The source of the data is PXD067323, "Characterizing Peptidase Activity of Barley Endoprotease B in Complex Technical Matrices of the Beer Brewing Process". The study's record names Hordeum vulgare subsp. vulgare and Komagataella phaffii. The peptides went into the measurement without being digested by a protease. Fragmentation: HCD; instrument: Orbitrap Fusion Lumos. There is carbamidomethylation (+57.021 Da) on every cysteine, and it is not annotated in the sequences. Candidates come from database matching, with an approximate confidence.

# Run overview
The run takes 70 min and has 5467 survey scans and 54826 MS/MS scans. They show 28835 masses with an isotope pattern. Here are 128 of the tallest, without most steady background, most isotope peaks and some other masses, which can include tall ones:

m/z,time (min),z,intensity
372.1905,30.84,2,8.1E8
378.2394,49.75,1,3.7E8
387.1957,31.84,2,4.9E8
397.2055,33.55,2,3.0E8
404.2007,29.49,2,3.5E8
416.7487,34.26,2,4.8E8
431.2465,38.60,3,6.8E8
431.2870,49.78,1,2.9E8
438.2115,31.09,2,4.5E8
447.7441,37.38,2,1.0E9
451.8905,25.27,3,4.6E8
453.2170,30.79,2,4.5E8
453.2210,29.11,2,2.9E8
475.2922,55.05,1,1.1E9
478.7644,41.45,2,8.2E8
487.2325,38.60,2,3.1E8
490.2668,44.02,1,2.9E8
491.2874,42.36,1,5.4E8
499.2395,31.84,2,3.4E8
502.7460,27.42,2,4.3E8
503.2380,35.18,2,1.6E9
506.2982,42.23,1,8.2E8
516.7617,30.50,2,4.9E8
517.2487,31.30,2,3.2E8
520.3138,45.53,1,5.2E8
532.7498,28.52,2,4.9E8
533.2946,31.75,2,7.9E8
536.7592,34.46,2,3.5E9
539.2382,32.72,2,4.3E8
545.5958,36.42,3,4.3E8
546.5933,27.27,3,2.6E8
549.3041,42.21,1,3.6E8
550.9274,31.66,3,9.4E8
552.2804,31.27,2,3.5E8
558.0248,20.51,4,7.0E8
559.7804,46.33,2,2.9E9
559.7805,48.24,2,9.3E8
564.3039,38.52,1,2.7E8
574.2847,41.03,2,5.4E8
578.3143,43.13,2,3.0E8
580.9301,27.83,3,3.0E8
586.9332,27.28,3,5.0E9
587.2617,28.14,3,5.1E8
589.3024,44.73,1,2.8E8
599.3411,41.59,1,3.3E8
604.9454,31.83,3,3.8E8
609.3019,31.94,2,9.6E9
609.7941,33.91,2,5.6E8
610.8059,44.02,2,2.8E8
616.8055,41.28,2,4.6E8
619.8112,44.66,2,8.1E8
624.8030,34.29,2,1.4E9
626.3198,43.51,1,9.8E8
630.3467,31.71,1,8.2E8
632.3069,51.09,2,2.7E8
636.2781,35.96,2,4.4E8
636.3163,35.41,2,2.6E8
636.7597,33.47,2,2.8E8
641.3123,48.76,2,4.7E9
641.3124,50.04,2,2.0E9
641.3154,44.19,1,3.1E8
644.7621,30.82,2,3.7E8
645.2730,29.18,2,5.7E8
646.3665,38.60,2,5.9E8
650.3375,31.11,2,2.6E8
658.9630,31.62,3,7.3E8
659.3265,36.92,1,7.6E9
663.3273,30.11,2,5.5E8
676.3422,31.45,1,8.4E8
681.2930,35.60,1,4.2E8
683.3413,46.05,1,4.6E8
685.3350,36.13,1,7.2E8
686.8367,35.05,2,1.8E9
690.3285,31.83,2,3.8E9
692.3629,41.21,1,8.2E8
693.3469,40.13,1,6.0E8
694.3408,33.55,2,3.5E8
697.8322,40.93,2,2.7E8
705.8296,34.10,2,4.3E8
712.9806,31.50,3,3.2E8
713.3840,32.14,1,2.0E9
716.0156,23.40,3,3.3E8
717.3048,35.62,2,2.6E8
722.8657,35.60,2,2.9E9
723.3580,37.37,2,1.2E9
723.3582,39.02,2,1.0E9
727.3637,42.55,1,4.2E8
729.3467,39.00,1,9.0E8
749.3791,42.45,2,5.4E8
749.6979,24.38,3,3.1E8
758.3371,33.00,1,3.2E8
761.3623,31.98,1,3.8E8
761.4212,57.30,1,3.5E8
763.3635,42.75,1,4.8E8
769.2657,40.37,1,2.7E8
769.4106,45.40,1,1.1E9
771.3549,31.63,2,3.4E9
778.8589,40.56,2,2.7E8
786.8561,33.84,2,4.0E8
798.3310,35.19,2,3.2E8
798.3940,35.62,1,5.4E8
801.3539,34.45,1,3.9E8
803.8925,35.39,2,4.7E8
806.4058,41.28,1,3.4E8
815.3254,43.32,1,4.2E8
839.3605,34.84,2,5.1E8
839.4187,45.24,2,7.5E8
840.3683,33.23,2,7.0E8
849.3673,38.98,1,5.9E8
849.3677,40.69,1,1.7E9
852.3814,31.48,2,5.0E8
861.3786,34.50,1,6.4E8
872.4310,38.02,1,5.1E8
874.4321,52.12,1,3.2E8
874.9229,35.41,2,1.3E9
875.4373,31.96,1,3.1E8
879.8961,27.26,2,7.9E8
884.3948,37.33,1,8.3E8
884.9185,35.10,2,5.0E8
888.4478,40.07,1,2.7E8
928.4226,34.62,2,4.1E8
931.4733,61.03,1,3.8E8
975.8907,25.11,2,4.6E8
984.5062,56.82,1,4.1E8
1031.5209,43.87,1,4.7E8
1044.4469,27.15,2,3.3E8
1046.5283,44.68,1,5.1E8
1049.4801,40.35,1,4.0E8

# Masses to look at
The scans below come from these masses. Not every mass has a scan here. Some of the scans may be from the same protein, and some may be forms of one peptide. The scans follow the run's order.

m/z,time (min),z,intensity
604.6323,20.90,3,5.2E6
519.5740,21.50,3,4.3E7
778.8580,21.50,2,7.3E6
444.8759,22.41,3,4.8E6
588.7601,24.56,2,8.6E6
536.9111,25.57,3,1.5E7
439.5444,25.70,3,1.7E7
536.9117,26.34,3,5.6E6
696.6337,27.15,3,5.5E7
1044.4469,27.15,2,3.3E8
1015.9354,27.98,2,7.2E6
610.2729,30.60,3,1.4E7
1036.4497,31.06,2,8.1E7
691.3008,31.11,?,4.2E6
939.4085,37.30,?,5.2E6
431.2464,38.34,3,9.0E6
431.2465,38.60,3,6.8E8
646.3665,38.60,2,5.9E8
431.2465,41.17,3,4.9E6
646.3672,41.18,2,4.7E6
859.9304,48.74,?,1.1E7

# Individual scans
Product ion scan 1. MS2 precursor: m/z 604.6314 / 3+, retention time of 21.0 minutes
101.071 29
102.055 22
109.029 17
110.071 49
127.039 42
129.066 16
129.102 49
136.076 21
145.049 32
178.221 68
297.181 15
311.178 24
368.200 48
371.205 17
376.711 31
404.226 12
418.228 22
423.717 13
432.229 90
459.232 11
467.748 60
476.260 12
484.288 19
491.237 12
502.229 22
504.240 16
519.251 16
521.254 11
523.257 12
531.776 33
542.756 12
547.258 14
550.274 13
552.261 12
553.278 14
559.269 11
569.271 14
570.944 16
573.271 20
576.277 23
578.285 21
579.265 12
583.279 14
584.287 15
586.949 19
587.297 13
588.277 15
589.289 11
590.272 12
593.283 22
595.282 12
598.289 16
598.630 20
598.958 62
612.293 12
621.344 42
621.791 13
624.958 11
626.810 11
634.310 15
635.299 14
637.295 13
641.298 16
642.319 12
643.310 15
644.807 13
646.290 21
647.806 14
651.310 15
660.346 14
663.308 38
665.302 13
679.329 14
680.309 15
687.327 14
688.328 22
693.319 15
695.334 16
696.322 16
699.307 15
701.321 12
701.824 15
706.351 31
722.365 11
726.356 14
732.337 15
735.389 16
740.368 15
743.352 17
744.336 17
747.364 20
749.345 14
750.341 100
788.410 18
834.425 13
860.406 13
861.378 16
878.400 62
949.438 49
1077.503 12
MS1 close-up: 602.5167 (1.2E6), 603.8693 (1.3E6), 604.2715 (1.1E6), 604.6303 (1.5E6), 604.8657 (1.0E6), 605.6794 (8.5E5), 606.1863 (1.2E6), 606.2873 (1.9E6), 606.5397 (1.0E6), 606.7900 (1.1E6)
Peak annotations: y3+ = 404.226 | y4+ = 519.251 | y5+ = 576.277 | y6+ = 663.308 | y7+ = 750.341 | y8+ = 878.400 | y9+ = 949.438 | y10+ = 1077.503 | b3+ = 371.205 | b4+ = 484.288 | b5+ = 621.344 | b5++ = 311.178 | b6+ = 735.389 | b6++ = 368.200 | b7++ = 432.229 | b8++ = 467.748 | b9++ = 531.776 | y1-H2O+ = 102.055 | y4-NH3+ = 502.229 | y7-H2O+ = 732.337 | y8-NH3+ = 861.378 | b7-NH3++ = 423.717 | b8-NH3++ = 459.232 | b13-NH3++ = 696.322 | p-H2O+++ = 598.630 | p-NH3+++ = 598.958 | imm. Q = 101.071 | imm. H = 110.071
Match: VRDLHNQAQSSGDRQT
Chance of being right: 99%
Source protein: Non-specific lipid-transfer protein (LOC123398807, A0A8I6Y7R8, Hordeum vulgare)

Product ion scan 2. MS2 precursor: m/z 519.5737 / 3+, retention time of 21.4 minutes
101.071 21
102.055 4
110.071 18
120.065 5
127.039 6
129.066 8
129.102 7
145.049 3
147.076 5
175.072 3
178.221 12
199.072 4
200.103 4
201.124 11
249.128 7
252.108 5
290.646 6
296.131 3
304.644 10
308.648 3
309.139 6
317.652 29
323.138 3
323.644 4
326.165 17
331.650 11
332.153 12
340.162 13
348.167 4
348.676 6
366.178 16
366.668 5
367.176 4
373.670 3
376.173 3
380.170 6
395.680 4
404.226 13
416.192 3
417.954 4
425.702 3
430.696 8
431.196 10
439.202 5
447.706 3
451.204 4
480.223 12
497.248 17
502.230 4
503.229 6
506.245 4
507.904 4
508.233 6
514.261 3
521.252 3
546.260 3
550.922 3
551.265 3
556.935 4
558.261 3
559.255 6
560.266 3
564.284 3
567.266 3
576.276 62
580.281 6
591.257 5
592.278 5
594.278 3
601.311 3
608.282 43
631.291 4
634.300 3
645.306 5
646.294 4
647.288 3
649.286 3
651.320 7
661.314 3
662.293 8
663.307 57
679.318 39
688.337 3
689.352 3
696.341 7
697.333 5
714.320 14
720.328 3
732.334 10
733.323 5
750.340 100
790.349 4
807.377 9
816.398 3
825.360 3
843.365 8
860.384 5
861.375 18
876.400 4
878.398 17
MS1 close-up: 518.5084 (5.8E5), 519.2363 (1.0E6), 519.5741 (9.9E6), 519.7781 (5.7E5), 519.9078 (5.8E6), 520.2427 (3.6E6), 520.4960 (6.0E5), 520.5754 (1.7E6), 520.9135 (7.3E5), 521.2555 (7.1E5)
Compared with scan 1, this peptide measures about 255.17 Da lighter. The peaks in common include that scan's y3+, y5+, y6+, y7+ and y8+. Shifted by that mass, divided by the ion's charge: that scan's b5+ to 366.178 (b3+ here), b6+ to 480.223 (b4+ here), b7++ to 304.644 (b5++ here), b8++ to 340.162 (b6++ here).
Peak annotations: y1+ = 120.065 | y3+ = 404.226 | y5+ = 576.276 | y6+ = 663.307 | y7+ = 750.340 | y8+ = 878.398 | b3+ = 366.178 | b4+ = 480.223 | b5+ = 608.282 | b5++ = 304.644 | b6+ = 679.318 | b6++ = 340.162 | b7+ = 807.377 | b8++ = 447.706 | y1-H2O+ = 102.055 | y4-NH3+ = 502.230 | y5-H2O+ = 558.261 | y6-NH3++ = 323.644 | y7-H2O+ = 732.334 | y7-H2O++ = 366.668 | y8-H2O+ = 860.384 | y8-NH3+ = 861.375 | y8-H2O++ = 430.696 | b3-H2O+ = 348.167 | b5-NH3+ = 591.257 | b5-NH3++ = 296.131 | b6-NH3+ = 662.293 | b6-NH3++ = 331.650 | b7-NH3+ = 790.349 | b7-NH3++ = 395.680 | b8-H2O+ = 876.400 | b12-H2O++ = 646.294 | a2+ = 201.124 | a5+ = 580.281 | a6+ = 651.320 | int. SS-CO = 147.076 | int. SS = 175.072 | int. QA = 200.103 | int. HN = 252.108 | int. HNQ = 380.170 | int. SGDR = 416.192 | int. HNQA = 451.204 | imm. Q = 101.071 | imm. H = 110.071
Match: DLHNQAQSSGDRQT
Chance of being right: 99%
Source protein: Non-specific lipid-transfer protein (LOC123398807, A0A8I6Y7R8, Hordeum vulgare)

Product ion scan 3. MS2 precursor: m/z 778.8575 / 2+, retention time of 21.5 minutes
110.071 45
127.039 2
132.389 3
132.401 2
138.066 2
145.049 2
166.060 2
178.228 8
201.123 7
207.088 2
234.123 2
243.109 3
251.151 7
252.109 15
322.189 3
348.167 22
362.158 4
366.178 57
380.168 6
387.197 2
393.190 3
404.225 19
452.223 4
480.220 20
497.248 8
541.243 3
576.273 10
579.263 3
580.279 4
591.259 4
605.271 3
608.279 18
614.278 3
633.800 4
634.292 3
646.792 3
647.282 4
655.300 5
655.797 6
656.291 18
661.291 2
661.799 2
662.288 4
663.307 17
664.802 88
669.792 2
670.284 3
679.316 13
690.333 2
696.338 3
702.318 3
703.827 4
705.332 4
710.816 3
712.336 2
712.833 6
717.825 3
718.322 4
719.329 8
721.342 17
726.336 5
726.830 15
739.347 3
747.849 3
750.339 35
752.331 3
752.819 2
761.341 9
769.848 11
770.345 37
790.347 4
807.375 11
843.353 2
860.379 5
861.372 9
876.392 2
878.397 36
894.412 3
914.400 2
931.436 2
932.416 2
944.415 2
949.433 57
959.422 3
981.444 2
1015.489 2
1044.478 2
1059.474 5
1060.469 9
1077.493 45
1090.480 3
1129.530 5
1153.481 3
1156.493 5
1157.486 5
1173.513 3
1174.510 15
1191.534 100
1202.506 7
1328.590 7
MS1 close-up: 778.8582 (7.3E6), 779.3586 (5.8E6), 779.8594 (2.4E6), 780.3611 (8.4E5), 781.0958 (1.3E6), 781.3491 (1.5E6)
The same neutral mass as scan 2, in a different charge state and at about the same time. The peaks in common include scan 2's b5+, b6+, b7+, y3+, y5+, y6+, y7+ and y8+.
Peak annotations: y3+ = 404.225 | y5+ = 576.273 | y6+ = 663.307 | y7+ = 750.339 | y8+ = 878.397 | y9+ = 949.433 | y10+ = 1077.493 | y11+ = 1191.534 | y12+ = 1328.590 | y12++ = 664.802 | y13++ = 721.342 | b3+ = 366.178 | b4+ = 480.220 | b5+ = 608.279 | b6+ = 679.316 | b7+ = 807.375 | b8+ = 894.412 | b9+ = 981.444 | b11+ = 1153.481 | b12++ = 655.300 | b13++ = 719.329 | y3-NH3+ = 387.197 | y8-H2O+ = 860.379 | y8-NH3+ = 861.372 | y9-NH3+ = 932.416 | y10-H2O+ = 1059.474 | y10-NH3+ = 1060.469 | y11-NH3+ = 1174.510 | y12-H2O++ = 655.797 | y12-NH3++ = 656.291 | y13-H2O++ = 712.336 | y13-NH3++ = 712.833 | b3-H2O+ = 348.167 | b6-NH3+ = 662.288 | b7-NH3+ = 790.347 | b8-H2O+ = 876.392 | b13-NH3++ = 710.816 | a2+ = 201.123 | a4+ = 452.223 | p-H2O++ = 769.848 | p-NH3++ = 770.345 | int. NQ = 243.109 | int. LH = 251.151 | int. HN = 252.109 | int. HNQ = 380.168 | imm. H = 110.071
Match: DLHNQAQSSGDRQT
Chance of being right: 99%
Source protein: Non-specific lipid-transfer protein (LOC123398807, A0A8I6Y7R8, Hordeum vulgare)

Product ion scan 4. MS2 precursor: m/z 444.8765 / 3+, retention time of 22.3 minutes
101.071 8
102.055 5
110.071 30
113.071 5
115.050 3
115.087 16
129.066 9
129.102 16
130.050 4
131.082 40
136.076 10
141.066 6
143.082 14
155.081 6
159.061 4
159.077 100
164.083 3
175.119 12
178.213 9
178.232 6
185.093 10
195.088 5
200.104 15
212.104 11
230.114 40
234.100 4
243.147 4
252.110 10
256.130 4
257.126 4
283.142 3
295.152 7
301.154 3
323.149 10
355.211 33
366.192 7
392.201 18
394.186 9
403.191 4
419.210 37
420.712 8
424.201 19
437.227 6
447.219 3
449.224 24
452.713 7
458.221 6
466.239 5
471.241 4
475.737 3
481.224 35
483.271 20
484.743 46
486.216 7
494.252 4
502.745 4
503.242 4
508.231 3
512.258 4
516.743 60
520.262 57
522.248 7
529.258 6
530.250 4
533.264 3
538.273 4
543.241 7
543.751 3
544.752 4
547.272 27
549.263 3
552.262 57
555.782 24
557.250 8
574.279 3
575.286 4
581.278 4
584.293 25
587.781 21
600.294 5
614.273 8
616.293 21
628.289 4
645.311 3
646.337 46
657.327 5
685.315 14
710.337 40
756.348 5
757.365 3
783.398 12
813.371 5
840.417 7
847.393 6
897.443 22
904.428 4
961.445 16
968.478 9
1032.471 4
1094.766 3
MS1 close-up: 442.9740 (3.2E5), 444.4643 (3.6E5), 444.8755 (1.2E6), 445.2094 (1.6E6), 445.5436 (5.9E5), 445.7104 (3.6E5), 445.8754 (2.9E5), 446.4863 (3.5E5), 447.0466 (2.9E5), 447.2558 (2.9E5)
Peak annotations: y1+ = 175.119 | y3+ = 419.210 | y4+ = 547.272 | y5+ = 710.337 | y6+ = 847.393 | y6++ = 424.201 | y7+ = 904.428 | y7++ = 452.713 | y8+ = 961.445 | y8++ = 481.224 | y9+ = 1032.471 | y9++ = 516.743 | y10++ = 552.262 | y11++ = 587.781 | y12++ = 616.293 | b2+ = 159.077 | b3+ = 230.114 | b4+ = 301.154 | y3-CH4SO+ = 355.211 | y4-CH4SO+ = 483.271 | y4-H2O+ = 529.258 | y4-NH3+ = 530.250 | y5-CH4SO+ = 646.337 | y6-CH4SO+ = 783.398 | y6-CH4SO++ = 392.201 | y7-CH4SO+ = 840.417 | y7-CH4SO++ = 420.712 | y8-CH4SO+ = 897.443 | y8-CH4SO++ = 449.224 | y9-CH4SO+ = 968.478 | y9-CH4SO++ = 484.743 | y9-NH3++ = 508.231 | y10-CH4SO++ = 520.262 | y10-NH3++ = 543.751 | y11-CH4SO++ = 555.782 | y12-CH4SO++ = 584.293 | b2-H2O+ = 141.066 | b3-H2O+ = 212.104 | b4-H2O+ = 283.142 | a2+ = 131.082 | int. GG = 115.050 | int. AA-CO = 115.087 | int. GA = 129.066 | int. AA = 143.082 | int. GH = 195.088 | int. GAA = 200.104 | int. GGH = 252.110 | int. AAGG = 257.126 | int. AGGH = 323.149 | int. GHYQ = 486.216 | imm. Q = 101.071 | imm. H = 110.071 | imm. Y = 136.076
Match: TGAAAGGHYQPM[Oxidation]R
Chance of being right: 99%
Source protein: Dhn4 (Dhn4, A3RHG5, Hordeum vulgare)

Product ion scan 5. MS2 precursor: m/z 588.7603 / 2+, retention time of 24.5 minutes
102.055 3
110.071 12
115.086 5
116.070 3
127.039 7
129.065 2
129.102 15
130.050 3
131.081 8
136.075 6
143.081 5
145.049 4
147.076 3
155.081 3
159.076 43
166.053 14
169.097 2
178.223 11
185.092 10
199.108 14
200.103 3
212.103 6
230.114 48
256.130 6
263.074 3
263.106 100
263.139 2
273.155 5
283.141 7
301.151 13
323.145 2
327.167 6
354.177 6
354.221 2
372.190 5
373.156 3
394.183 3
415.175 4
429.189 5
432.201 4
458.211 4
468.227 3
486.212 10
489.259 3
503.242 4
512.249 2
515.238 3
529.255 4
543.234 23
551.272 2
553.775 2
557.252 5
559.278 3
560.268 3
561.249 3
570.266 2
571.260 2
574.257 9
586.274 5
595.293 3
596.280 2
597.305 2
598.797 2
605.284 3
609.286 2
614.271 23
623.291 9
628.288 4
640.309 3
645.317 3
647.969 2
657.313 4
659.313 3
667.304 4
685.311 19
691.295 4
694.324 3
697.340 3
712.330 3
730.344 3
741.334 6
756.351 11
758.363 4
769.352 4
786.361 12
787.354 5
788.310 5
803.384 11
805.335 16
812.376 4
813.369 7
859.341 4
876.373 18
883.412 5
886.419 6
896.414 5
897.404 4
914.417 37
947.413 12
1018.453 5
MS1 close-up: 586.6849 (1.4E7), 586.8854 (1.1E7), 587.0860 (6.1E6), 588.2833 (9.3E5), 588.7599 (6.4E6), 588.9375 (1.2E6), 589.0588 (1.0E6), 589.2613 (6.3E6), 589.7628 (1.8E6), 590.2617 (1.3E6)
Against scan 4, this peptide measures about 156.10 Da lighter. Shared peaks include that scan's b2+, b3+ and b4+. Shifted by that mass: scan 4's y3+ to 263.106 (y2+ here), y6+ to 691.295 (y5+ here), y8+ to 805.335 (y7+ here), y9+ to 876.373 (y8+ here).
Peak annotations: y1+ = 166.053 | y2+ = 263.106 | y5+ = 691.295 | y7+ = 805.335 | y8+ = 876.373 | y9+ = 947.413 | y10+ = 1018.453 | b2+ = 159.076 | b3+ = 230.114 | b4+ = 301.151 | b5+ = 372.190 | b8+ = 623.291 | b9+ = 786.361 | b10+ = 914.417 | y1-CH4SO+ = 102.055 | y2-CH4SO+ = 199.108 | y3-CH4SO+ = 327.167 | y3-H2O+ = 373.156 | y7-CH4SO+ = 741.334 | y7-NH3+ = 788.310 | y8-CH4SO+ = 812.376 | y8-NH3+ = 859.341 | y9-CH4SO+ = 883.412 | b3-H2O+ = 212.103 | b4-H2O+ = 283.141 | b5-H2O+ = 354.177 | b7-H2O+ = 468.227 | b8-H2O+ = 605.284 | b10-H2O+ = 896.414 | b10-NH3+ = 897.404 | a2+ = 131.081 | a4+ = 273.155 | a9+ = 758.363 | a10+ = 886.419 | int. AA-CO = 115.086 | int. GA = 129.065 | int. AA = 143.081 | int. GAA = 200.103 | int. GGHY = 415.175 | int. HYQ = 429.189 | int. GHYQ = 486.212 | imm. H = 110.071 | imm. Y = 136.075
Match: TGAAAGGHYQPM[Oxidation]
Chance of being right: 99%
Source protein: Dhn4 (Dhn4, A3RHG5, Hordeum vulgare)

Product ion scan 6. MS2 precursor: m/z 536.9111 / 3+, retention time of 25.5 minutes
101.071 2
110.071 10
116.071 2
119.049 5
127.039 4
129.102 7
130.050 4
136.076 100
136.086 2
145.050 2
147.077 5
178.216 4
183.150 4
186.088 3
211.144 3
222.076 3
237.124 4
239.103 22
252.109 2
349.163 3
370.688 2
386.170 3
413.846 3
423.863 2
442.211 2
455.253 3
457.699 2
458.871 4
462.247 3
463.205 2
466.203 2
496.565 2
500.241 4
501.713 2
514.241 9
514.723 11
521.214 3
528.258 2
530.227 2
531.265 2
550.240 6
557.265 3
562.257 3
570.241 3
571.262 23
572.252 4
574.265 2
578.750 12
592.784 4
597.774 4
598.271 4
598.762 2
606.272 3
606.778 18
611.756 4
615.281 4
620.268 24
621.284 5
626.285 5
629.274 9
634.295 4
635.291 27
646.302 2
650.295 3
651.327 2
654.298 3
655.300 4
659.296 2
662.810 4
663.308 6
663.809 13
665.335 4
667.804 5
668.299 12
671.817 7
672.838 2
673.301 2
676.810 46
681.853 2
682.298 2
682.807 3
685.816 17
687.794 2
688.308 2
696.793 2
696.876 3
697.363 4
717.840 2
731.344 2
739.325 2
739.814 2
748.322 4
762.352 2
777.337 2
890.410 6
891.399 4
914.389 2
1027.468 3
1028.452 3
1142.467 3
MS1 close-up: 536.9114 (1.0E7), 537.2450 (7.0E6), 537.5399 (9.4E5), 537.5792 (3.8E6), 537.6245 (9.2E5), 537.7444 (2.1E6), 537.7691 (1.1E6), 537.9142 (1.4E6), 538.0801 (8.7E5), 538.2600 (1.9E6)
Peak annotations: y2+ = 239.103 | y15++ = 748.322 | b2+ = 211.144 | b5+ = 462.247 | b7+ = 634.295 | b8+ = 762.352 | b9+ = 890.410 | b10+ = 1027.468 | b10++ = 514.241 | b11++ = 571.262 | b12++ = 606.778 | b13++ = 635.291 | b14++ = 685.816 | y15-H2O++ = 739.325 | y15-NH3++ = 739.814 | b11-H2O++ = 562.257 | b12-H2O++ = 597.774 | b12-NH3++ = 598.271 | b13-H2O++ = 626.285 | b14-H2O++ = 676.810 | a2+ = 183.150 | int. NA = 186.088 | int. HN = 252.109 | int. PGGH = 349.163 | int. PGGHGD = 521.214 | imm. Q = 101.071 | imm. H = 110.071 | imm. Y = 136.076
Match: LPGGHGDQQHNAGTYG
Chance of being right: 99%
Source protein: Dhn4 (Dhn4, A3RHG5, Hordeum vulgare)

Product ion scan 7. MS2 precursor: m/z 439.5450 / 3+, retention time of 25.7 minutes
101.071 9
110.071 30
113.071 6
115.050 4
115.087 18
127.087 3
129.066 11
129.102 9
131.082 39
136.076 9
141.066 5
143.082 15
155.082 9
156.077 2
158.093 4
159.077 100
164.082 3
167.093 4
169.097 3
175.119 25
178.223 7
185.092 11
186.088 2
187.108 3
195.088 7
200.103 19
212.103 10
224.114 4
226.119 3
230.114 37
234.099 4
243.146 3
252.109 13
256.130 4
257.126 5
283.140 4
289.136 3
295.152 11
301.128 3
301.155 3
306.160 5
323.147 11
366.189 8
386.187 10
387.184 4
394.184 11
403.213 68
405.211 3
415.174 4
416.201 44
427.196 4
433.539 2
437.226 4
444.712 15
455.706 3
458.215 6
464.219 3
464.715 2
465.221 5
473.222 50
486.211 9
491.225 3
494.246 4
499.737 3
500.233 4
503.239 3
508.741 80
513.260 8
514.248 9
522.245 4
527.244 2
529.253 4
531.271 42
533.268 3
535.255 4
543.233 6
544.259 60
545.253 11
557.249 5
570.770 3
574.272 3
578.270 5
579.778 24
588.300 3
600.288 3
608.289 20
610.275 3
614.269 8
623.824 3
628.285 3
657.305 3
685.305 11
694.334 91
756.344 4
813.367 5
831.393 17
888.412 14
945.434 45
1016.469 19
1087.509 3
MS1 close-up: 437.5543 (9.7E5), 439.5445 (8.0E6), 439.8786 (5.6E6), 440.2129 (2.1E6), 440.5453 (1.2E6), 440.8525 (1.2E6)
Compared with scan 4, the neutral mass is about 15.99 Da lighter. Shared peaks include that scan's b2+, b3+ and y1+. Shifted by that mass, divided by the ion's charge: scan 4's y3+ to 403.213, y4+ to 531.271, y5+ to 694.334, y6+ to 831.393, y6++ to 416.201.
Peak annotations: y1+ = 175.119 | y2+ = 306.160 | y3+ = 403.213 | y4+ = 531.271 | y5+ = 694.334 | y6+ = 831.393 | y6++ = 416.201 | y7+ = 888.412 | y7++ = 444.712 | y8+ = 945.434 | y8++ = 473.222 | y9+ = 1016.469 | y9++ = 508.741 | y10+ = 1087.509 | y10++ = 544.259 | y11++ = 579.778 | y12++ = 608.289 | b2+ = 159.077 | b3+ = 230.114 | y1-NH3+ = 158.093 | y2-NH3+ = 289.136 | y3-NH3+ = 386.187 | y4-H2O+ = 513.260 | y4-NH3+ = 514.248 | y9-NH3++ = 500.233 | b2-H2O+ = 141.066 | b3-H2O+ = 212.103 | b4-H2O+ = 283.140 | a2+ = 131.082 | p-H2O+++ = 433.539 | int. GG = 115.050 | int. AA-CO = 115.087 | int. GA = 129.066 | int. AA = 143.082 | int. GH-CO = 167.093 | int. AGG = 186.088 | int. GH = 195.088 | int. GAA = 200.103 | int. QP = 226.119 | int. GGH = 252.109 | int. AAGG = 257.126 | int. HY = 301.128 | int. AGGH = 323.147 | int. GGHY = 415.174 | int. GHYQ = 486.211 | imm. Q = 101.071 | imm. H = 110.071 | imm. Y = 136.076
Match: TGAAAGGHYQPMR
Chance of being right: 99%
Source protein: Dhn4 (Dhn4, A3RHG5, Hordeum vulgare)

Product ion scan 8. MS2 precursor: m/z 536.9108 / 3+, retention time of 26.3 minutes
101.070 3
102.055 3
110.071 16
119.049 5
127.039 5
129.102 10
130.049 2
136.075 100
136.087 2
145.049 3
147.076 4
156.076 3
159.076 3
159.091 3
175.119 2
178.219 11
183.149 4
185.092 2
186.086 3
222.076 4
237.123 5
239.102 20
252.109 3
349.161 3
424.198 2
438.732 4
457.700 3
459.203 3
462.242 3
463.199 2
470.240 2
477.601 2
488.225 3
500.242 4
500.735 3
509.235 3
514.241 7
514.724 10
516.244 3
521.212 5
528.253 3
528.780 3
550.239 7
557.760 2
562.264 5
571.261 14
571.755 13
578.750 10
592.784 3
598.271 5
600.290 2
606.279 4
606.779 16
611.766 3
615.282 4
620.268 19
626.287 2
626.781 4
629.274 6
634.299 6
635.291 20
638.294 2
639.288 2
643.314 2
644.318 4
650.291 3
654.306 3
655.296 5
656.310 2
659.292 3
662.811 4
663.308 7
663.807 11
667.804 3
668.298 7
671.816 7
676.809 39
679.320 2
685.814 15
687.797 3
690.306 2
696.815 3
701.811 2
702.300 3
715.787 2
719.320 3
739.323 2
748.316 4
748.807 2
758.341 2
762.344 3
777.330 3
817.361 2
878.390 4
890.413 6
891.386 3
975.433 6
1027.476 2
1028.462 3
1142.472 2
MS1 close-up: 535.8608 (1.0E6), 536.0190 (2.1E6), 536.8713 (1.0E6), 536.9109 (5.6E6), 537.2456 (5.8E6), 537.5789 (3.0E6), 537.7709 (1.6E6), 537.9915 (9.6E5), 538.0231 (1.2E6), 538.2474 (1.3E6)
Same precursor as scan 6. Recurring here: that scan's b10+, b10++, b11++, b12++, b13++, b14++, y2+ and y15++.
Peak annotations: y2+ = 239.102 | y7+ = 719.320 | y9+ = 975.433 | y9++ = 488.225 | y15++ = 748.316 | b5+ = 462.242 | b7+ = 634.299 | b8+ = 762.344 | b9+ = 890.413 | b10+ = 1027.476 | b10++ = 514.241 | b11++ = 571.261 | b12++ = 606.779 | b13++ = 635.291 | b14++ = 685.814 | y15-H2O++ = 739.323 | b11-H2O++ = 562.264 | b12-NH3++ = 598.271 | b13-H2O++ = 626.287 | b13-NH3++ = 626.781 | b14-H2O++ = 676.809 | b15-H2O++ = 758.341 | a2+ = 183.149 | int. GT = 159.076 | int. NA = 186.086 | int. HN = 252.109 | int. PGGH = 349.161 | int. PGGHGD = 521.212 | imm. Q = 101.070 | imm. H = 110.071 | imm. Y = 136.075
Match: LPGGHGDQQHNAGTYG
Chance of being right: 99%
Source protein: Dhn4 (Dhn4, A3RHG5, Hordeum vulgare)

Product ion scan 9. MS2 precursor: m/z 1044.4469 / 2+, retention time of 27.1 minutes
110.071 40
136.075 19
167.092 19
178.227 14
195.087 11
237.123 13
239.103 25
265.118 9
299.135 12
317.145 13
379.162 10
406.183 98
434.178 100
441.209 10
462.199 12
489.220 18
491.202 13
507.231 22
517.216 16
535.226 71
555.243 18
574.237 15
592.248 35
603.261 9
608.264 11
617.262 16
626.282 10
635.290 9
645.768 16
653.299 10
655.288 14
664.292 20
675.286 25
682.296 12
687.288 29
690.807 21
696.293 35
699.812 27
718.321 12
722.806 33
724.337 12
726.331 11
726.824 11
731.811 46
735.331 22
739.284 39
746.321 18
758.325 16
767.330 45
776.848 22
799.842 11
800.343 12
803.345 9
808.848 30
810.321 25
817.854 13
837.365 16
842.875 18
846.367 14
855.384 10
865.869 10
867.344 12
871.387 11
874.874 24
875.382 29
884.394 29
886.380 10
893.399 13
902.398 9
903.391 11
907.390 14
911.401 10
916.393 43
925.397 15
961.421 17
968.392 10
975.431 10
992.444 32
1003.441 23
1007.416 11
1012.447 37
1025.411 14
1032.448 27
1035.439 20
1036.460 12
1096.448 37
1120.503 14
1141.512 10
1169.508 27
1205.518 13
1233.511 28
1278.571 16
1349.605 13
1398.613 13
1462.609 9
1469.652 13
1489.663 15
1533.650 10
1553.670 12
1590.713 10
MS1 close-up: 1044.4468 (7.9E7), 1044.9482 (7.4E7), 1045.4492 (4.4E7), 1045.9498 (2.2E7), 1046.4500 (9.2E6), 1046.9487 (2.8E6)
Peak annotations: y2+ = 239.103 | y6+ = 555.243 | y7+ = 626.282 | y10+ = 855.384 | y11+ = 992.444 | y13+ = 1120.503 | y15+ = 1278.571 | y16+ = 1349.605 | y18+ = 1553.670 | b4+ = 434.178 | b5+ = 535.226 | b6+ = 592.248 | b7+ = 739.284 | b8+ = 810.321 | b9+ = 867.344 | b10+ = 968.392 | b11+ = 1025.411 | b12+ = 1096.448 | b13+ = 1233.511 | b13++ = 617.262 | b14++ = 645.768 | b15++ = 696.293 | b16+ = 1462.609 | b16++ = 731.811 | b17+ = 1533.650 | b17++ = 767.330 | b18++ = 817.854 | b19++ = 846.367 | b20++ = 874.874 | b21++ = 925.397 | y4-H2O+ = 379.162 | y7-H2O+ = 608.264 | y18-CH4SO+ = 1489.663 | y19-CH4SO+ = 1590.713 | b5-H2O+ = 517.216 | b6-H2O+ = 574.237 | b7-CH4SO+ = 675.286 | b8-CH4SO+ = 746.321 | b9-CH4SO+ = 803.345 | b12-CH4SO+ = 1032.448 | b13-CH4SO+ = 1169.508 | b15-H2O++ = 687.288 | b16-CH4SO+ = 1398.613 | b16-H2O++ = 722.806 | b17-CH4SO+ = 1469.652 | b17-H2O++ = 758.325 | b18-H2O++ = 808.848 | b20-H2O++ = 865.869 | b21-H2O++ = 916.393 | a4+ = 406.183 | a5+ = 507.231 | a13+ = 1205.518 | p-CH4SO++ = 1012.447 | p-H2O++ = 1035.439 | int. GH-CO = 167.092 | int. GH = 195.087 | int. TY-CO = 237.123 | int. TY = 265.118 | int. TGGT = 317.145 | imm. H = 110.071 | imm. Y = 136.075 | b20++ isotope = 875.382
Match: [Gln->pyro-Glu]-QQGHTGM[Oxidation]AGTGAHGTAATGGTYG
Chance of being right: 99%
Source protein: Dhn4 (Dhn4, A3RHG5, Hordeum vulgare)

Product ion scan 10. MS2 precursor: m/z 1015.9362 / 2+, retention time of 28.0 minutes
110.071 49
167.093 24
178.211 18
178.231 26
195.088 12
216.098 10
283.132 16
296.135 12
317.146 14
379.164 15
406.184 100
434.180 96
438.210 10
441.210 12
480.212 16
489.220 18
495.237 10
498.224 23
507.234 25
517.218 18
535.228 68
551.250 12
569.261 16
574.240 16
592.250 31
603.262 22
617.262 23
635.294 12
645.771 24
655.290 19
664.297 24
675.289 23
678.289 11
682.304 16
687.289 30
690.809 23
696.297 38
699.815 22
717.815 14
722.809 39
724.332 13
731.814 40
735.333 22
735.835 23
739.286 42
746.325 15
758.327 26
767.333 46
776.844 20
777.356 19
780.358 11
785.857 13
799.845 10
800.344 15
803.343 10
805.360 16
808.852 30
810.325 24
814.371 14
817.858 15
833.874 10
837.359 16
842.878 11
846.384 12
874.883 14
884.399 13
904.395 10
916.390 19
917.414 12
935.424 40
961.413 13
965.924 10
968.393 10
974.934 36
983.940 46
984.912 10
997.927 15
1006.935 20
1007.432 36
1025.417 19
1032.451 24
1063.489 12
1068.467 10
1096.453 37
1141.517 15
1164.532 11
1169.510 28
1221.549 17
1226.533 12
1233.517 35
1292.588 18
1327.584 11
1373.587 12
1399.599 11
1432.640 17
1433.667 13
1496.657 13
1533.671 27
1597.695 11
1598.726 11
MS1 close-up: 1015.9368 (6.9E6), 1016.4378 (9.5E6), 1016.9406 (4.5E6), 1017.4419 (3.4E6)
Against scan 9, this peptide measures about 57.02 Da lighter. The peaks in common include scan 9's b13++, b14++, b15++, b16++, b17+, b17++, b18++ and b20++. Moved by the same mass: scan 9's y6+ to 498.224 (y5+ here), y7+ to 569.261 (y6+ here), y11+ to 935.424 (y10+ here), y13+ to 1063.489 (y12+ here), y15+ to 1221.549 (y14+ here).
Peak annotations: y2+ = 283.132 | y5+ = 498.224 | y6+ = 569.261 | y10+ = 935.424 | y12+ = 1063.489 | y13+ = 1164.532 | y14+ = 1221.549 | y15+ = 1292.588 | y17+ = 1496.657 | y18+ = 1597.695 | b4+ = 434.180 | b5+ = 535.228 | b6+ = 592.250 | b7+ = 739.286 | b8+ = 810.325 | b10+ = 968.393 | b11+ = 1025.417 | b12+ = 1096.453 | b13+ = 1233.517 | b13++ = 617.262 | b14++ = 645.771 | b15++ = 696.297 | b16++ = 731.814 | b17+ = 1533.671 | b17++ = 767.333 | b18++ = 817.858 | b20++ = 874.883 | y4-H2O+ = 379.164 | y5-H2O+ = 480.212 | y6-H2O+ = 551.250 | y9-H2O+ = 780.358 | y10-H2O+ = 917.414 | b5-H2O+ = 517.218 | b6-H2O+ = 574.240 | b7-CH4SO+ = 675.289 | b8-CH4SO+ = 746.325 | b9-CH4SO+ = 803.343 | b10-CH4SO+ = 904.395 | b11-CH4SO+ = 961.413 | b12-CH4SO+ = 1032.451 | b13-CH4SO+ = 1169.510 | b14-CH4SO+ = 1226.533 | b15-CH4SO+ = 1327.584 | b15-H2O+ = 1373.587 | b15-H2O++ = 687.289 | b16-H2O++ = 722.809 | b17-H2O++ = 758.327 | b18-H2O++ = 808.852 | b19-H2O++ = 837.359 | b21-H2O++ = 916.390 | a4+ = 406.184 | a5+ = 507.234 | p-CH4SO++ = 983.940 | p-H2O++ = 1006.935 | p-NH3++ = 1007.432 | int. GH-CO = 167.093 | int. GH = 195.088 | int. GTG = 216.098 | int. GHT = 296.135 | int. TGGT = 317.146 | imm. H = 110.071
Match: [Gln->pyro-Glu]-QQGHTGM[Oxidation]AGTGAHGTAATGGTY
Chance of being right: 99%
Source protein: Dhn4 (Dhn4, A3RHG5, Hordeum vulgare)

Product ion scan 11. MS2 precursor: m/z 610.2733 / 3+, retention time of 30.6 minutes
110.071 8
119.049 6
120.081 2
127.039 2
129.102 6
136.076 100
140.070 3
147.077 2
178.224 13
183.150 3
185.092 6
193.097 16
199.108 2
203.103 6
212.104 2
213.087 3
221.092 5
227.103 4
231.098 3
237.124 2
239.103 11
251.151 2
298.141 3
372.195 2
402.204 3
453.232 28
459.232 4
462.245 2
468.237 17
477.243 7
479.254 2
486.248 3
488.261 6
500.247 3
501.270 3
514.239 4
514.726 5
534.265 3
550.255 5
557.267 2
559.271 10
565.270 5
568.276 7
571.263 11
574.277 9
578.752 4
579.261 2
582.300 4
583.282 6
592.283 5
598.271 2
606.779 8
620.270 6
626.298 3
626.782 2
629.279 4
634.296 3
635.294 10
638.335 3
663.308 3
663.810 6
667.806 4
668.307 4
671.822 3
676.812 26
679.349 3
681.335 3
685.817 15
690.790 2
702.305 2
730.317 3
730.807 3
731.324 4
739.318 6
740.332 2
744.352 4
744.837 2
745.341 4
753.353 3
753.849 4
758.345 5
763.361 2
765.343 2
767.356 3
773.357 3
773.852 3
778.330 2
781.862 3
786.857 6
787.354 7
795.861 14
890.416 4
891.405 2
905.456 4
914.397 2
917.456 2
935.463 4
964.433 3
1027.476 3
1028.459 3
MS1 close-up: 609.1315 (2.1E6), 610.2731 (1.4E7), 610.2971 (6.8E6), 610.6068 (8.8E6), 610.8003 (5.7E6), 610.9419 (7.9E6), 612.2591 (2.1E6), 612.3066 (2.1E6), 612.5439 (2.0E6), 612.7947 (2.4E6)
Compared with scan 6, this peptide measures about 220.09 Da heavier. The peaks in common include that scan's b9+, b10+, b10++, b11++, b12++, b13++, b14++ and y2+.
Peak annotations: y2+ = 239.103 | y11++ = 598.271 | b5+ = 462.245 | b7+ = 634.296 | b9+ = 890.416 | b10+ = 1027.476 | b10++ = 514.239 | b11++ = 571.263 | b12++ = 606.779 | b13++ = 635.294 | b14++ = 685.817 | b15++ = 767.356 | b16++ = 795.861 | y2-H2O+ = 221.092 | b8-H2O+ = 744.352 | b8-NH3+ = 745.341 | b13-H2O++ = 626.298 | b13-NH3++ = 626.782 | b14-H2O++ = 676.812 | b15-H2O++ = 758.345 | b16-H2O++ = 786.857 | b16-NH3++ = 787.354 | a2+ = 183.150 | int. PGG = 212.104 | imm. H = 110.071 | imm. Y = 136.076
Match: LPGGHGDQQHNAGTYGYG
Chance of being right: 99%
Source protein: Dhn4 (Dhn4, A3RHG5, Hordeum vulgare)

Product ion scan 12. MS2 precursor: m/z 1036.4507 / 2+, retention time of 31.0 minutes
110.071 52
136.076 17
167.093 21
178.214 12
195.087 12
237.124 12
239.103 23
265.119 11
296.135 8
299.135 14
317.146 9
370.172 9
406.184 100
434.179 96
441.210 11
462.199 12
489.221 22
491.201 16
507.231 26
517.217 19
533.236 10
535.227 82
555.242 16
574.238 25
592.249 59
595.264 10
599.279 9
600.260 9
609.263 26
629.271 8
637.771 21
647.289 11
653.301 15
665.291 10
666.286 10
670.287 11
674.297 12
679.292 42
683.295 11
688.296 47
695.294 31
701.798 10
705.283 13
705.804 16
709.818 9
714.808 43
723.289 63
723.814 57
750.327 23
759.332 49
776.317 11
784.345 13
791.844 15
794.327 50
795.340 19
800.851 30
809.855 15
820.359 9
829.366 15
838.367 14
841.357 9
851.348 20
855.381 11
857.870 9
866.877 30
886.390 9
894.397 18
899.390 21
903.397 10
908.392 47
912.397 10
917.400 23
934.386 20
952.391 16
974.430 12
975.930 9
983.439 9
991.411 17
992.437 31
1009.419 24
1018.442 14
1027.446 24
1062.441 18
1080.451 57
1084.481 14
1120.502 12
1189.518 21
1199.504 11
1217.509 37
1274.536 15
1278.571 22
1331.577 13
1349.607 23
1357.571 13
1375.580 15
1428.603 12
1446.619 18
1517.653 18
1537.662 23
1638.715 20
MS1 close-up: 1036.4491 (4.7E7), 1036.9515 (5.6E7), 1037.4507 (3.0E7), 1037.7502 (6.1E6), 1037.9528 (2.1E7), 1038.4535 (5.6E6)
Relative to scan 9, the neutral mass is about 15.99 Da lighter. Recurring here: scan 9's b6+, y2+, y6+, y10+, y11+, y13+, y15+ and y16+. Shifted by that mass: that scan's b7+ to 723.289, b8+ to 794.327, b9+ to 851.348, b10+ to 952.391, b11+ to 1009.419.
Peak annotations: y2+ = 239.103 | y6+ = 555.242 | y10+ = 855.381 | y11+ = 992.437 | y13+ = 1120.502 | y15+ = 1278.571 | y16+ = 1349.607 | y18+ = 1537.662 | y19+ = 1638.715 | b4+ = 434.179 | b5+ = 535.227 | b6+ = 592.249 | b7+ = 723.289 | b8+ = 794.327 | b9+ = 851.348 | b10+ = 952.391 | b11+ = 1009.419 | b12+ = 1080.451 | b13+ = 1217.509 | b13++ = 609.263 | b14+ = 1274.536 | b14++ = 637.771 | b15+ = 1375.580 | b15++ = 688.296 | b16+ = 1446.619 | b16++ = 723.814 | b17+ = 1517.653 | b17++ = 759.332 | b18++ = 809.855 | b19++ = 838.367 | b20++ = 866.877 | b21++ = 917.400 | y11-H2O+ = 974.430 | b5-H2O+ = 517.217 | b6-H2O+ = 574.238 | b7-H2O+ = 705.283 | b8-H2O+ = 776.317 | b10-H2O+ = 934.386 | b11-H2O+ = 991.411 | b12-H2O+ = 1062.441 | b13-H2O+ = 1199.504 | b13-H2O++ = 600.260 | b15-H2O+ = 1357.571 | b16-H2O+ = 1428.603 | b16-H2O++ = 714.808 | b17-H2O++ = 750.327 | b18-H2O++ = 800.851 | b19-H2O++ = 829.366 | b20-H2O++ = 857.870 | b21-H2O++ = 908.392 | a4+ = 406.184 | a5+ = 507.231 | a7+ = 695.294 | a13+ = 1189.518 | p-H2O++ = 1027.446 | int. GH-CO = 167.093 | int. GH = 195.087 | int. TY-CO = 237.124 | int. TY = 265.119 | int. GHT = 296.135 | int. TGGT = 317.146 | imm. H = 110.071 | imm. Y = 136.076
Match: [Gln->pyro-Glu]-QQGHTGMAGTGAHGTAATGGTYG
Chance of being right: 99%
Source protein: Dhn4 (Dhn4, A3RHG5, Hordeum vulgare)

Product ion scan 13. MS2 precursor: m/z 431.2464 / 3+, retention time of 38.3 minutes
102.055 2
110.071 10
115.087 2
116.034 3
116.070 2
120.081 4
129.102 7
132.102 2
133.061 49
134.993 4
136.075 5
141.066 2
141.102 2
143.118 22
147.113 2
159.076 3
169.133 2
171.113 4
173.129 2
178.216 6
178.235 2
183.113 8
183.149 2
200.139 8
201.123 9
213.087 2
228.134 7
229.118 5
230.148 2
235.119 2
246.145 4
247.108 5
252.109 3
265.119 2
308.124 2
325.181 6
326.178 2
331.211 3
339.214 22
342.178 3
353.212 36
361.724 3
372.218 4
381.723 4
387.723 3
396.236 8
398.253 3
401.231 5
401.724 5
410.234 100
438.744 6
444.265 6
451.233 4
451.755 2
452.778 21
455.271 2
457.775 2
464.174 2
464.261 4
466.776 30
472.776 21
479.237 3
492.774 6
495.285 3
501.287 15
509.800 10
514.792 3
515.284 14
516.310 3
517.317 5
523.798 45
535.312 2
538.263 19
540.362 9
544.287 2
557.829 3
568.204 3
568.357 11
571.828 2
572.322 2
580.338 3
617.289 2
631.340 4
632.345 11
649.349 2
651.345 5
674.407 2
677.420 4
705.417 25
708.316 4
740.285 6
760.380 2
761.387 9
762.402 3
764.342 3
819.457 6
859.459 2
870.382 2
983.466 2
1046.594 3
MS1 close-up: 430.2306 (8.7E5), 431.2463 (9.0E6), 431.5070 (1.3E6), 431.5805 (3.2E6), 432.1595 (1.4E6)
Peak annotations: y1+ = 133.061 | y2+ = 246.145 | b2+ = 171.113 | b4+ = 398.253 | b5+ = 455.271 | b6+ = 568.357 | b7+ = 705.417 | b7++ = 353.212 | b8+ = 819.457 | b8++ = 410.234 | b9++ = 466.776 | b10+ = 1046.594 | b10++ = 523.798 | b11++ = 580.338 | y1-NH3+ = 116.034 | y2-H2O+ = 228.134 | y2-NH3+ = 229.118 | y3-H2O+ = 342.178 | b8-H2O++ = 401.231 | b8-NH3++ = 401.724 | b9-H2O++ = 457.775 | b10-H2O++ = 514.792 | b10-NH3++ = 515.284 | b11-NH3++ = 571.828 | a2+ = 143.118 | a6+ = 540.362 | a7+ = 677.420 | int. HN = 252.109 | int. HNLN = 479.237 | imm. H = 110.071
Match: GIARGIHNLNLN
Chance of being right: 99%
Source protein: Non-specific lipid-transfer protein (LOC123398807, A0A8I6Y7R8, Hordeum vulgare)

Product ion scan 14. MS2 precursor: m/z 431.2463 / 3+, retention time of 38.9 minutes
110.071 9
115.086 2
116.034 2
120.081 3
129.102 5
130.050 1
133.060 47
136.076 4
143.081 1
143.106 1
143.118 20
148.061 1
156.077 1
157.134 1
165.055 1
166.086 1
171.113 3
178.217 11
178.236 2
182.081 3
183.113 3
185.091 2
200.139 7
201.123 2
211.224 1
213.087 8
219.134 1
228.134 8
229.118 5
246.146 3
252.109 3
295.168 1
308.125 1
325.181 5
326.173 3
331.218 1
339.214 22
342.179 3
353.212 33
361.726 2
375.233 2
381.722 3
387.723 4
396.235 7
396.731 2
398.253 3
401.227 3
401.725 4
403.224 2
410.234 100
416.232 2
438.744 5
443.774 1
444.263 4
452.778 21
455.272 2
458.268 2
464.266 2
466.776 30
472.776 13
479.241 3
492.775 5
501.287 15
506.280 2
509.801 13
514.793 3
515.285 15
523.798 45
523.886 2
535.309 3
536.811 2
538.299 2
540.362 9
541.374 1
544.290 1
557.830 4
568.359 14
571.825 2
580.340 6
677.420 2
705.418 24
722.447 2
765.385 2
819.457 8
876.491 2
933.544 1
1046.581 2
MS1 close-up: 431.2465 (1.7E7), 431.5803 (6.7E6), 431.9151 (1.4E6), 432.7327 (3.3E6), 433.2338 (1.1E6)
The same precursor as scan 13. Recurring here: that scan's b8+, b8++, b9++, b10+, b10++, b11++, y1+ and y2+.
Peak annotations: y1+ = 133.060 | y2+ = 246.146 | b2+ = 171.113 | b4+ = 398.253 | b5+ = 455.272 | b6+ = 568.359 | b7+ = 705.418 | b7++ = 353.212 | b8+ = 819.457 | b8++ = 410.234 | b9++ = 466.776 | b10+ = 1046.581 | b10++ = 523.798 | b11++ = 580.340 | y1-NH3+ = 116.034 | y2-H2O+ = 228.134 | y2-NH3+ = 229.118 | y3-H2O+ = 342.179 | b5-H2O++ = 219.134 | b8-H2O++ = 401.227 | b8-NH3++ = 401.725 | b10-H2O++ = 514.793 | b10-NH3++ = 515.285 | b11-NH3++ = 571.825 | a2+ = 143.118 | a6+ = 540.362 | a7+ = 677.420 | int. HN = 252.109 | int. HNLN = 479.241 | imm. H = 110.071
Match: GIARGIHNLNLN
Chance of being right: 99%
Source protein: Non-specific lipid-transfer protein (LOC123398807, A0A8I6Y7R8, Hordeum vulgare)

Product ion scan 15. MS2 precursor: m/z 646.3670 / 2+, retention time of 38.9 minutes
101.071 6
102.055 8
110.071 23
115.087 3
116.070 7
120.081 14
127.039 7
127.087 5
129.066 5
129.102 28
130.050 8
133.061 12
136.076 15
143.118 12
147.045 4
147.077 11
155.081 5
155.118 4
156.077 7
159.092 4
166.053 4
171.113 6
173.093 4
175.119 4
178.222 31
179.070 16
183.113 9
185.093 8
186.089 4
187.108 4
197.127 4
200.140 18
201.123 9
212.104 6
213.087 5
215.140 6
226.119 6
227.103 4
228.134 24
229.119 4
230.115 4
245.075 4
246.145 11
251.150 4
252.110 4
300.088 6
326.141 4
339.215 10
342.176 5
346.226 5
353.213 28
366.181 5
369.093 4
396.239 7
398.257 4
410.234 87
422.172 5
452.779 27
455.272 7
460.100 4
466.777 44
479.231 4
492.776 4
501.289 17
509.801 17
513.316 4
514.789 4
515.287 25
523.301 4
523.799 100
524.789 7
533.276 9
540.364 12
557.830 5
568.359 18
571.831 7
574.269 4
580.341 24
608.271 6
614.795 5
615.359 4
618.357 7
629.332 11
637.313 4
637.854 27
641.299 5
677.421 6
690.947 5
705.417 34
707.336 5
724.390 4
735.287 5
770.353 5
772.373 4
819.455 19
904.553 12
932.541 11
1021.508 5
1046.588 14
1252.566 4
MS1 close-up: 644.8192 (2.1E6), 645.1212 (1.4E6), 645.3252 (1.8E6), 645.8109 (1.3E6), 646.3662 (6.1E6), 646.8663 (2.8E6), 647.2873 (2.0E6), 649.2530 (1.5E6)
Same neutral mass as scan 13, at another charge. The peaks in common include that scan's b8+, b8++, b9++, b10+, b10++, b11++, y1+ and y2+.
Peak annotations: y1+ = 133.061 | y2+ = 246.145 | b2+ = 171.113 | b5+ = 455.272 | b6+ = 568.359 | b7+ = 705.417 | b7++ = 353.213 | b8+ = 819.455 | b8++ = 410.234 | b9+ = 932.541 | b9++ = 466.777 | b10+ = 1046.588 | b10++ = 523.799 | b11++ = 580.341 | y2-H2O+ = 228.134 | y2-NH3+ = 229.119 | y3-H2O+ = 342.176 | b10-H2O++ = 514.789 | b10-NH3++ = 515.287 | b11-NH3++ = 571.831 | a2+ = 143.118 | a6+ = 540.364 | a7+ = 677.421 | a9+ = 904.553 | p-NH3++ = 637.854 | int. IH = 251.150 | int. HN = 252.110 | imm. H = 110.071
Match: GIARGIHNLNLN
Chance of being right: 99%
Source protein: Non-specific lipid-transfer protein (LOC123398807, A0A8I6Y7R8, Hordeum vulgare)

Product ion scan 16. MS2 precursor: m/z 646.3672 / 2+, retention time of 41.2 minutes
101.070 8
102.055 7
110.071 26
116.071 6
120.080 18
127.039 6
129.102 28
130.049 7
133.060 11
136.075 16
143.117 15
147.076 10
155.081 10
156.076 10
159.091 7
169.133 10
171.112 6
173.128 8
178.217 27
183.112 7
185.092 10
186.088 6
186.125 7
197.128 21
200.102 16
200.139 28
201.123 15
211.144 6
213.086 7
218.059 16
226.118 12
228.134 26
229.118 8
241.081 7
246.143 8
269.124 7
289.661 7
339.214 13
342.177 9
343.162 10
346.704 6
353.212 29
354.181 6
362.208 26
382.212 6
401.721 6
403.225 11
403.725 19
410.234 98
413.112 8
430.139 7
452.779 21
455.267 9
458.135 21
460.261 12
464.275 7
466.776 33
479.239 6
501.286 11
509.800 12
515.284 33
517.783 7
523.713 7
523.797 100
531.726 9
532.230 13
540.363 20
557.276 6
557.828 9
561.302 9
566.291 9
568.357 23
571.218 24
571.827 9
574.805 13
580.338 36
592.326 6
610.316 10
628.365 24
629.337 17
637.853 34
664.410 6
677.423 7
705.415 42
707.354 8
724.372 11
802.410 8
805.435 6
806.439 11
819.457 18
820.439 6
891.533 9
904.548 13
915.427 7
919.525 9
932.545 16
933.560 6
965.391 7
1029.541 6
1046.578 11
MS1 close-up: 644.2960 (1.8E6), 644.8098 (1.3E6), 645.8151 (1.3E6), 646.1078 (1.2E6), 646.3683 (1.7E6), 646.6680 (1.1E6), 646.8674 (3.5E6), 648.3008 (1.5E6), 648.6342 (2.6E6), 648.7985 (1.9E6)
The same precursor as scan 15, but 2 min later. Shared peaks include that scan's b8++, b9+, b9++, b10+, b10++, b11++, y1+ and y2+.
Peak annotations: y1+ = 133.060 | y2+ = 246.143 | y6+ = 724.372 | b2+ = 171.112 | b5+ = 455.267 | b6+ = 568.357 | b7+ = 705.415 | b7++ = 353.212 | b8+ = 819.457 | b8++ = 410.234 | b9+ = 932.545 | b9++ = 466.776 | b10+ = 1046.578 | b10++ = 523.797 | b11++ = 580.338 | y2-H2O+ = 228.134 | y2-NH3+ = 229.118 | y3-H2O+ = 342.177 | y3-NH3+ = 343.162 | y6-NH3+ = 707.354 | y6-NH3++ = 354.181 | y7-NH3+ = 820.439 | b8-NH3++ = 401.721 | b10-NH3++ = 515.284 | b11-NH3++ = 571.827 | a2+ = 143.117 | a6+ = 540.363 | a7+ = 677.423 | a9+ = 904.548 | p-NH3++ = 637.853 | int. RGIH = 464.275 | int. HNLN = 479.239 | imm. H = 110.071
Match: GIARGIHNLNLN
Chance of being right: 99%
Source protein: Non-specific lipid-transfer protein (LOC123398807, A0A8I6Y7R8, Hordeum vulgare)

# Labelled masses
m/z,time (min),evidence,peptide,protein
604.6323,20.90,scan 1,VRDLHNQAQSSGDRQT,Non-specific lipid-transfer protein (A0A8I6Y7R8)
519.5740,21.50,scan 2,DLHNQAQSSGDRQT,Non-specific lipid-transfer protein (A0A8I6Y7R8)
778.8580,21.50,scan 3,DLHNQAQSSGDRQT,Non-specific lipid-transfer protein (A0A8I6Y7R8)
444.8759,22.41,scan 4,TGAAAGGHYQPM[Oxidation]R,Dhn4
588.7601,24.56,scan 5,TGAAAGGHYQPM[Oxidation],Dhn4
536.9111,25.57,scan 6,LPGGHGDQQHNAGTYG,Dhn4
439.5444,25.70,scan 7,TGAAAGGHYQPMR,Dhn4
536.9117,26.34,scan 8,LPGGHGDQQHNAGTYG,Dhn4
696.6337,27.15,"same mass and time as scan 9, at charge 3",[Gln->pyro-Glu]-QQGHTGM[Oxidation]AGTGAHGTAATGGTYG,Dhn4
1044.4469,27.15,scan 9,[Gln->pyro-Glu]-QQGHTGM[Oxidation]AGTGAHGTAATGGTYG,Dhn4
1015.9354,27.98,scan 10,[Gln->pyro-Glu]-QQGHTGM[Oxidation]AGTGAHGTAATGGTY,Dhn4
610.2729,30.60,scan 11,LPGGHGDQQHNAGTYGYG,Dhn4
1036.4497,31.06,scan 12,[Gln->pyro-Glu]-QQGHTGMAGTGAHGTAATGGTYG,Dhn4
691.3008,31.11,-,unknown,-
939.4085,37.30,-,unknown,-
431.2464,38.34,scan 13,GIARGIHNLNLN,Non-specific lipid-transfer protein (A0A8I6Y7R8)
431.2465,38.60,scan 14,GIARGIHNLNLN,Non-specific lipid-transfer protein (A0A8I6Y7R8)
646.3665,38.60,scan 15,GIARGIHNLNLN,Non-specific lipid-transfer protein (A0A8I6Y7R8)
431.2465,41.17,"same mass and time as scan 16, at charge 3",GIARGIHNLNLN,Non-specific lipid-transfer protein (A0A8I6Y7R8)
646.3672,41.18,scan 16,GIARGIHNLNLN,Non-specific lipid-transfer protein (A0A8I6Y7R8)
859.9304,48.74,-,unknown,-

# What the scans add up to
- Scans 1, 2, 3, 13, 14, 15 and 16: 3 peptides of Non-specific lipid-transfer protein (LOC123398807, A0A8I6Y7R8, Hordeum vulgare). These scans cover residues 57-72 and 79-90 of its 117 residues.
- Scans 4, 5, 6, 7, 8, 9, 10, 11 and 12: 6 peptides of Dhn4 (Dhn4, A3RHG5, Hordeum vulgare). These scans cover residues 37-49, 91-108 and 141-163 of its 247 residues.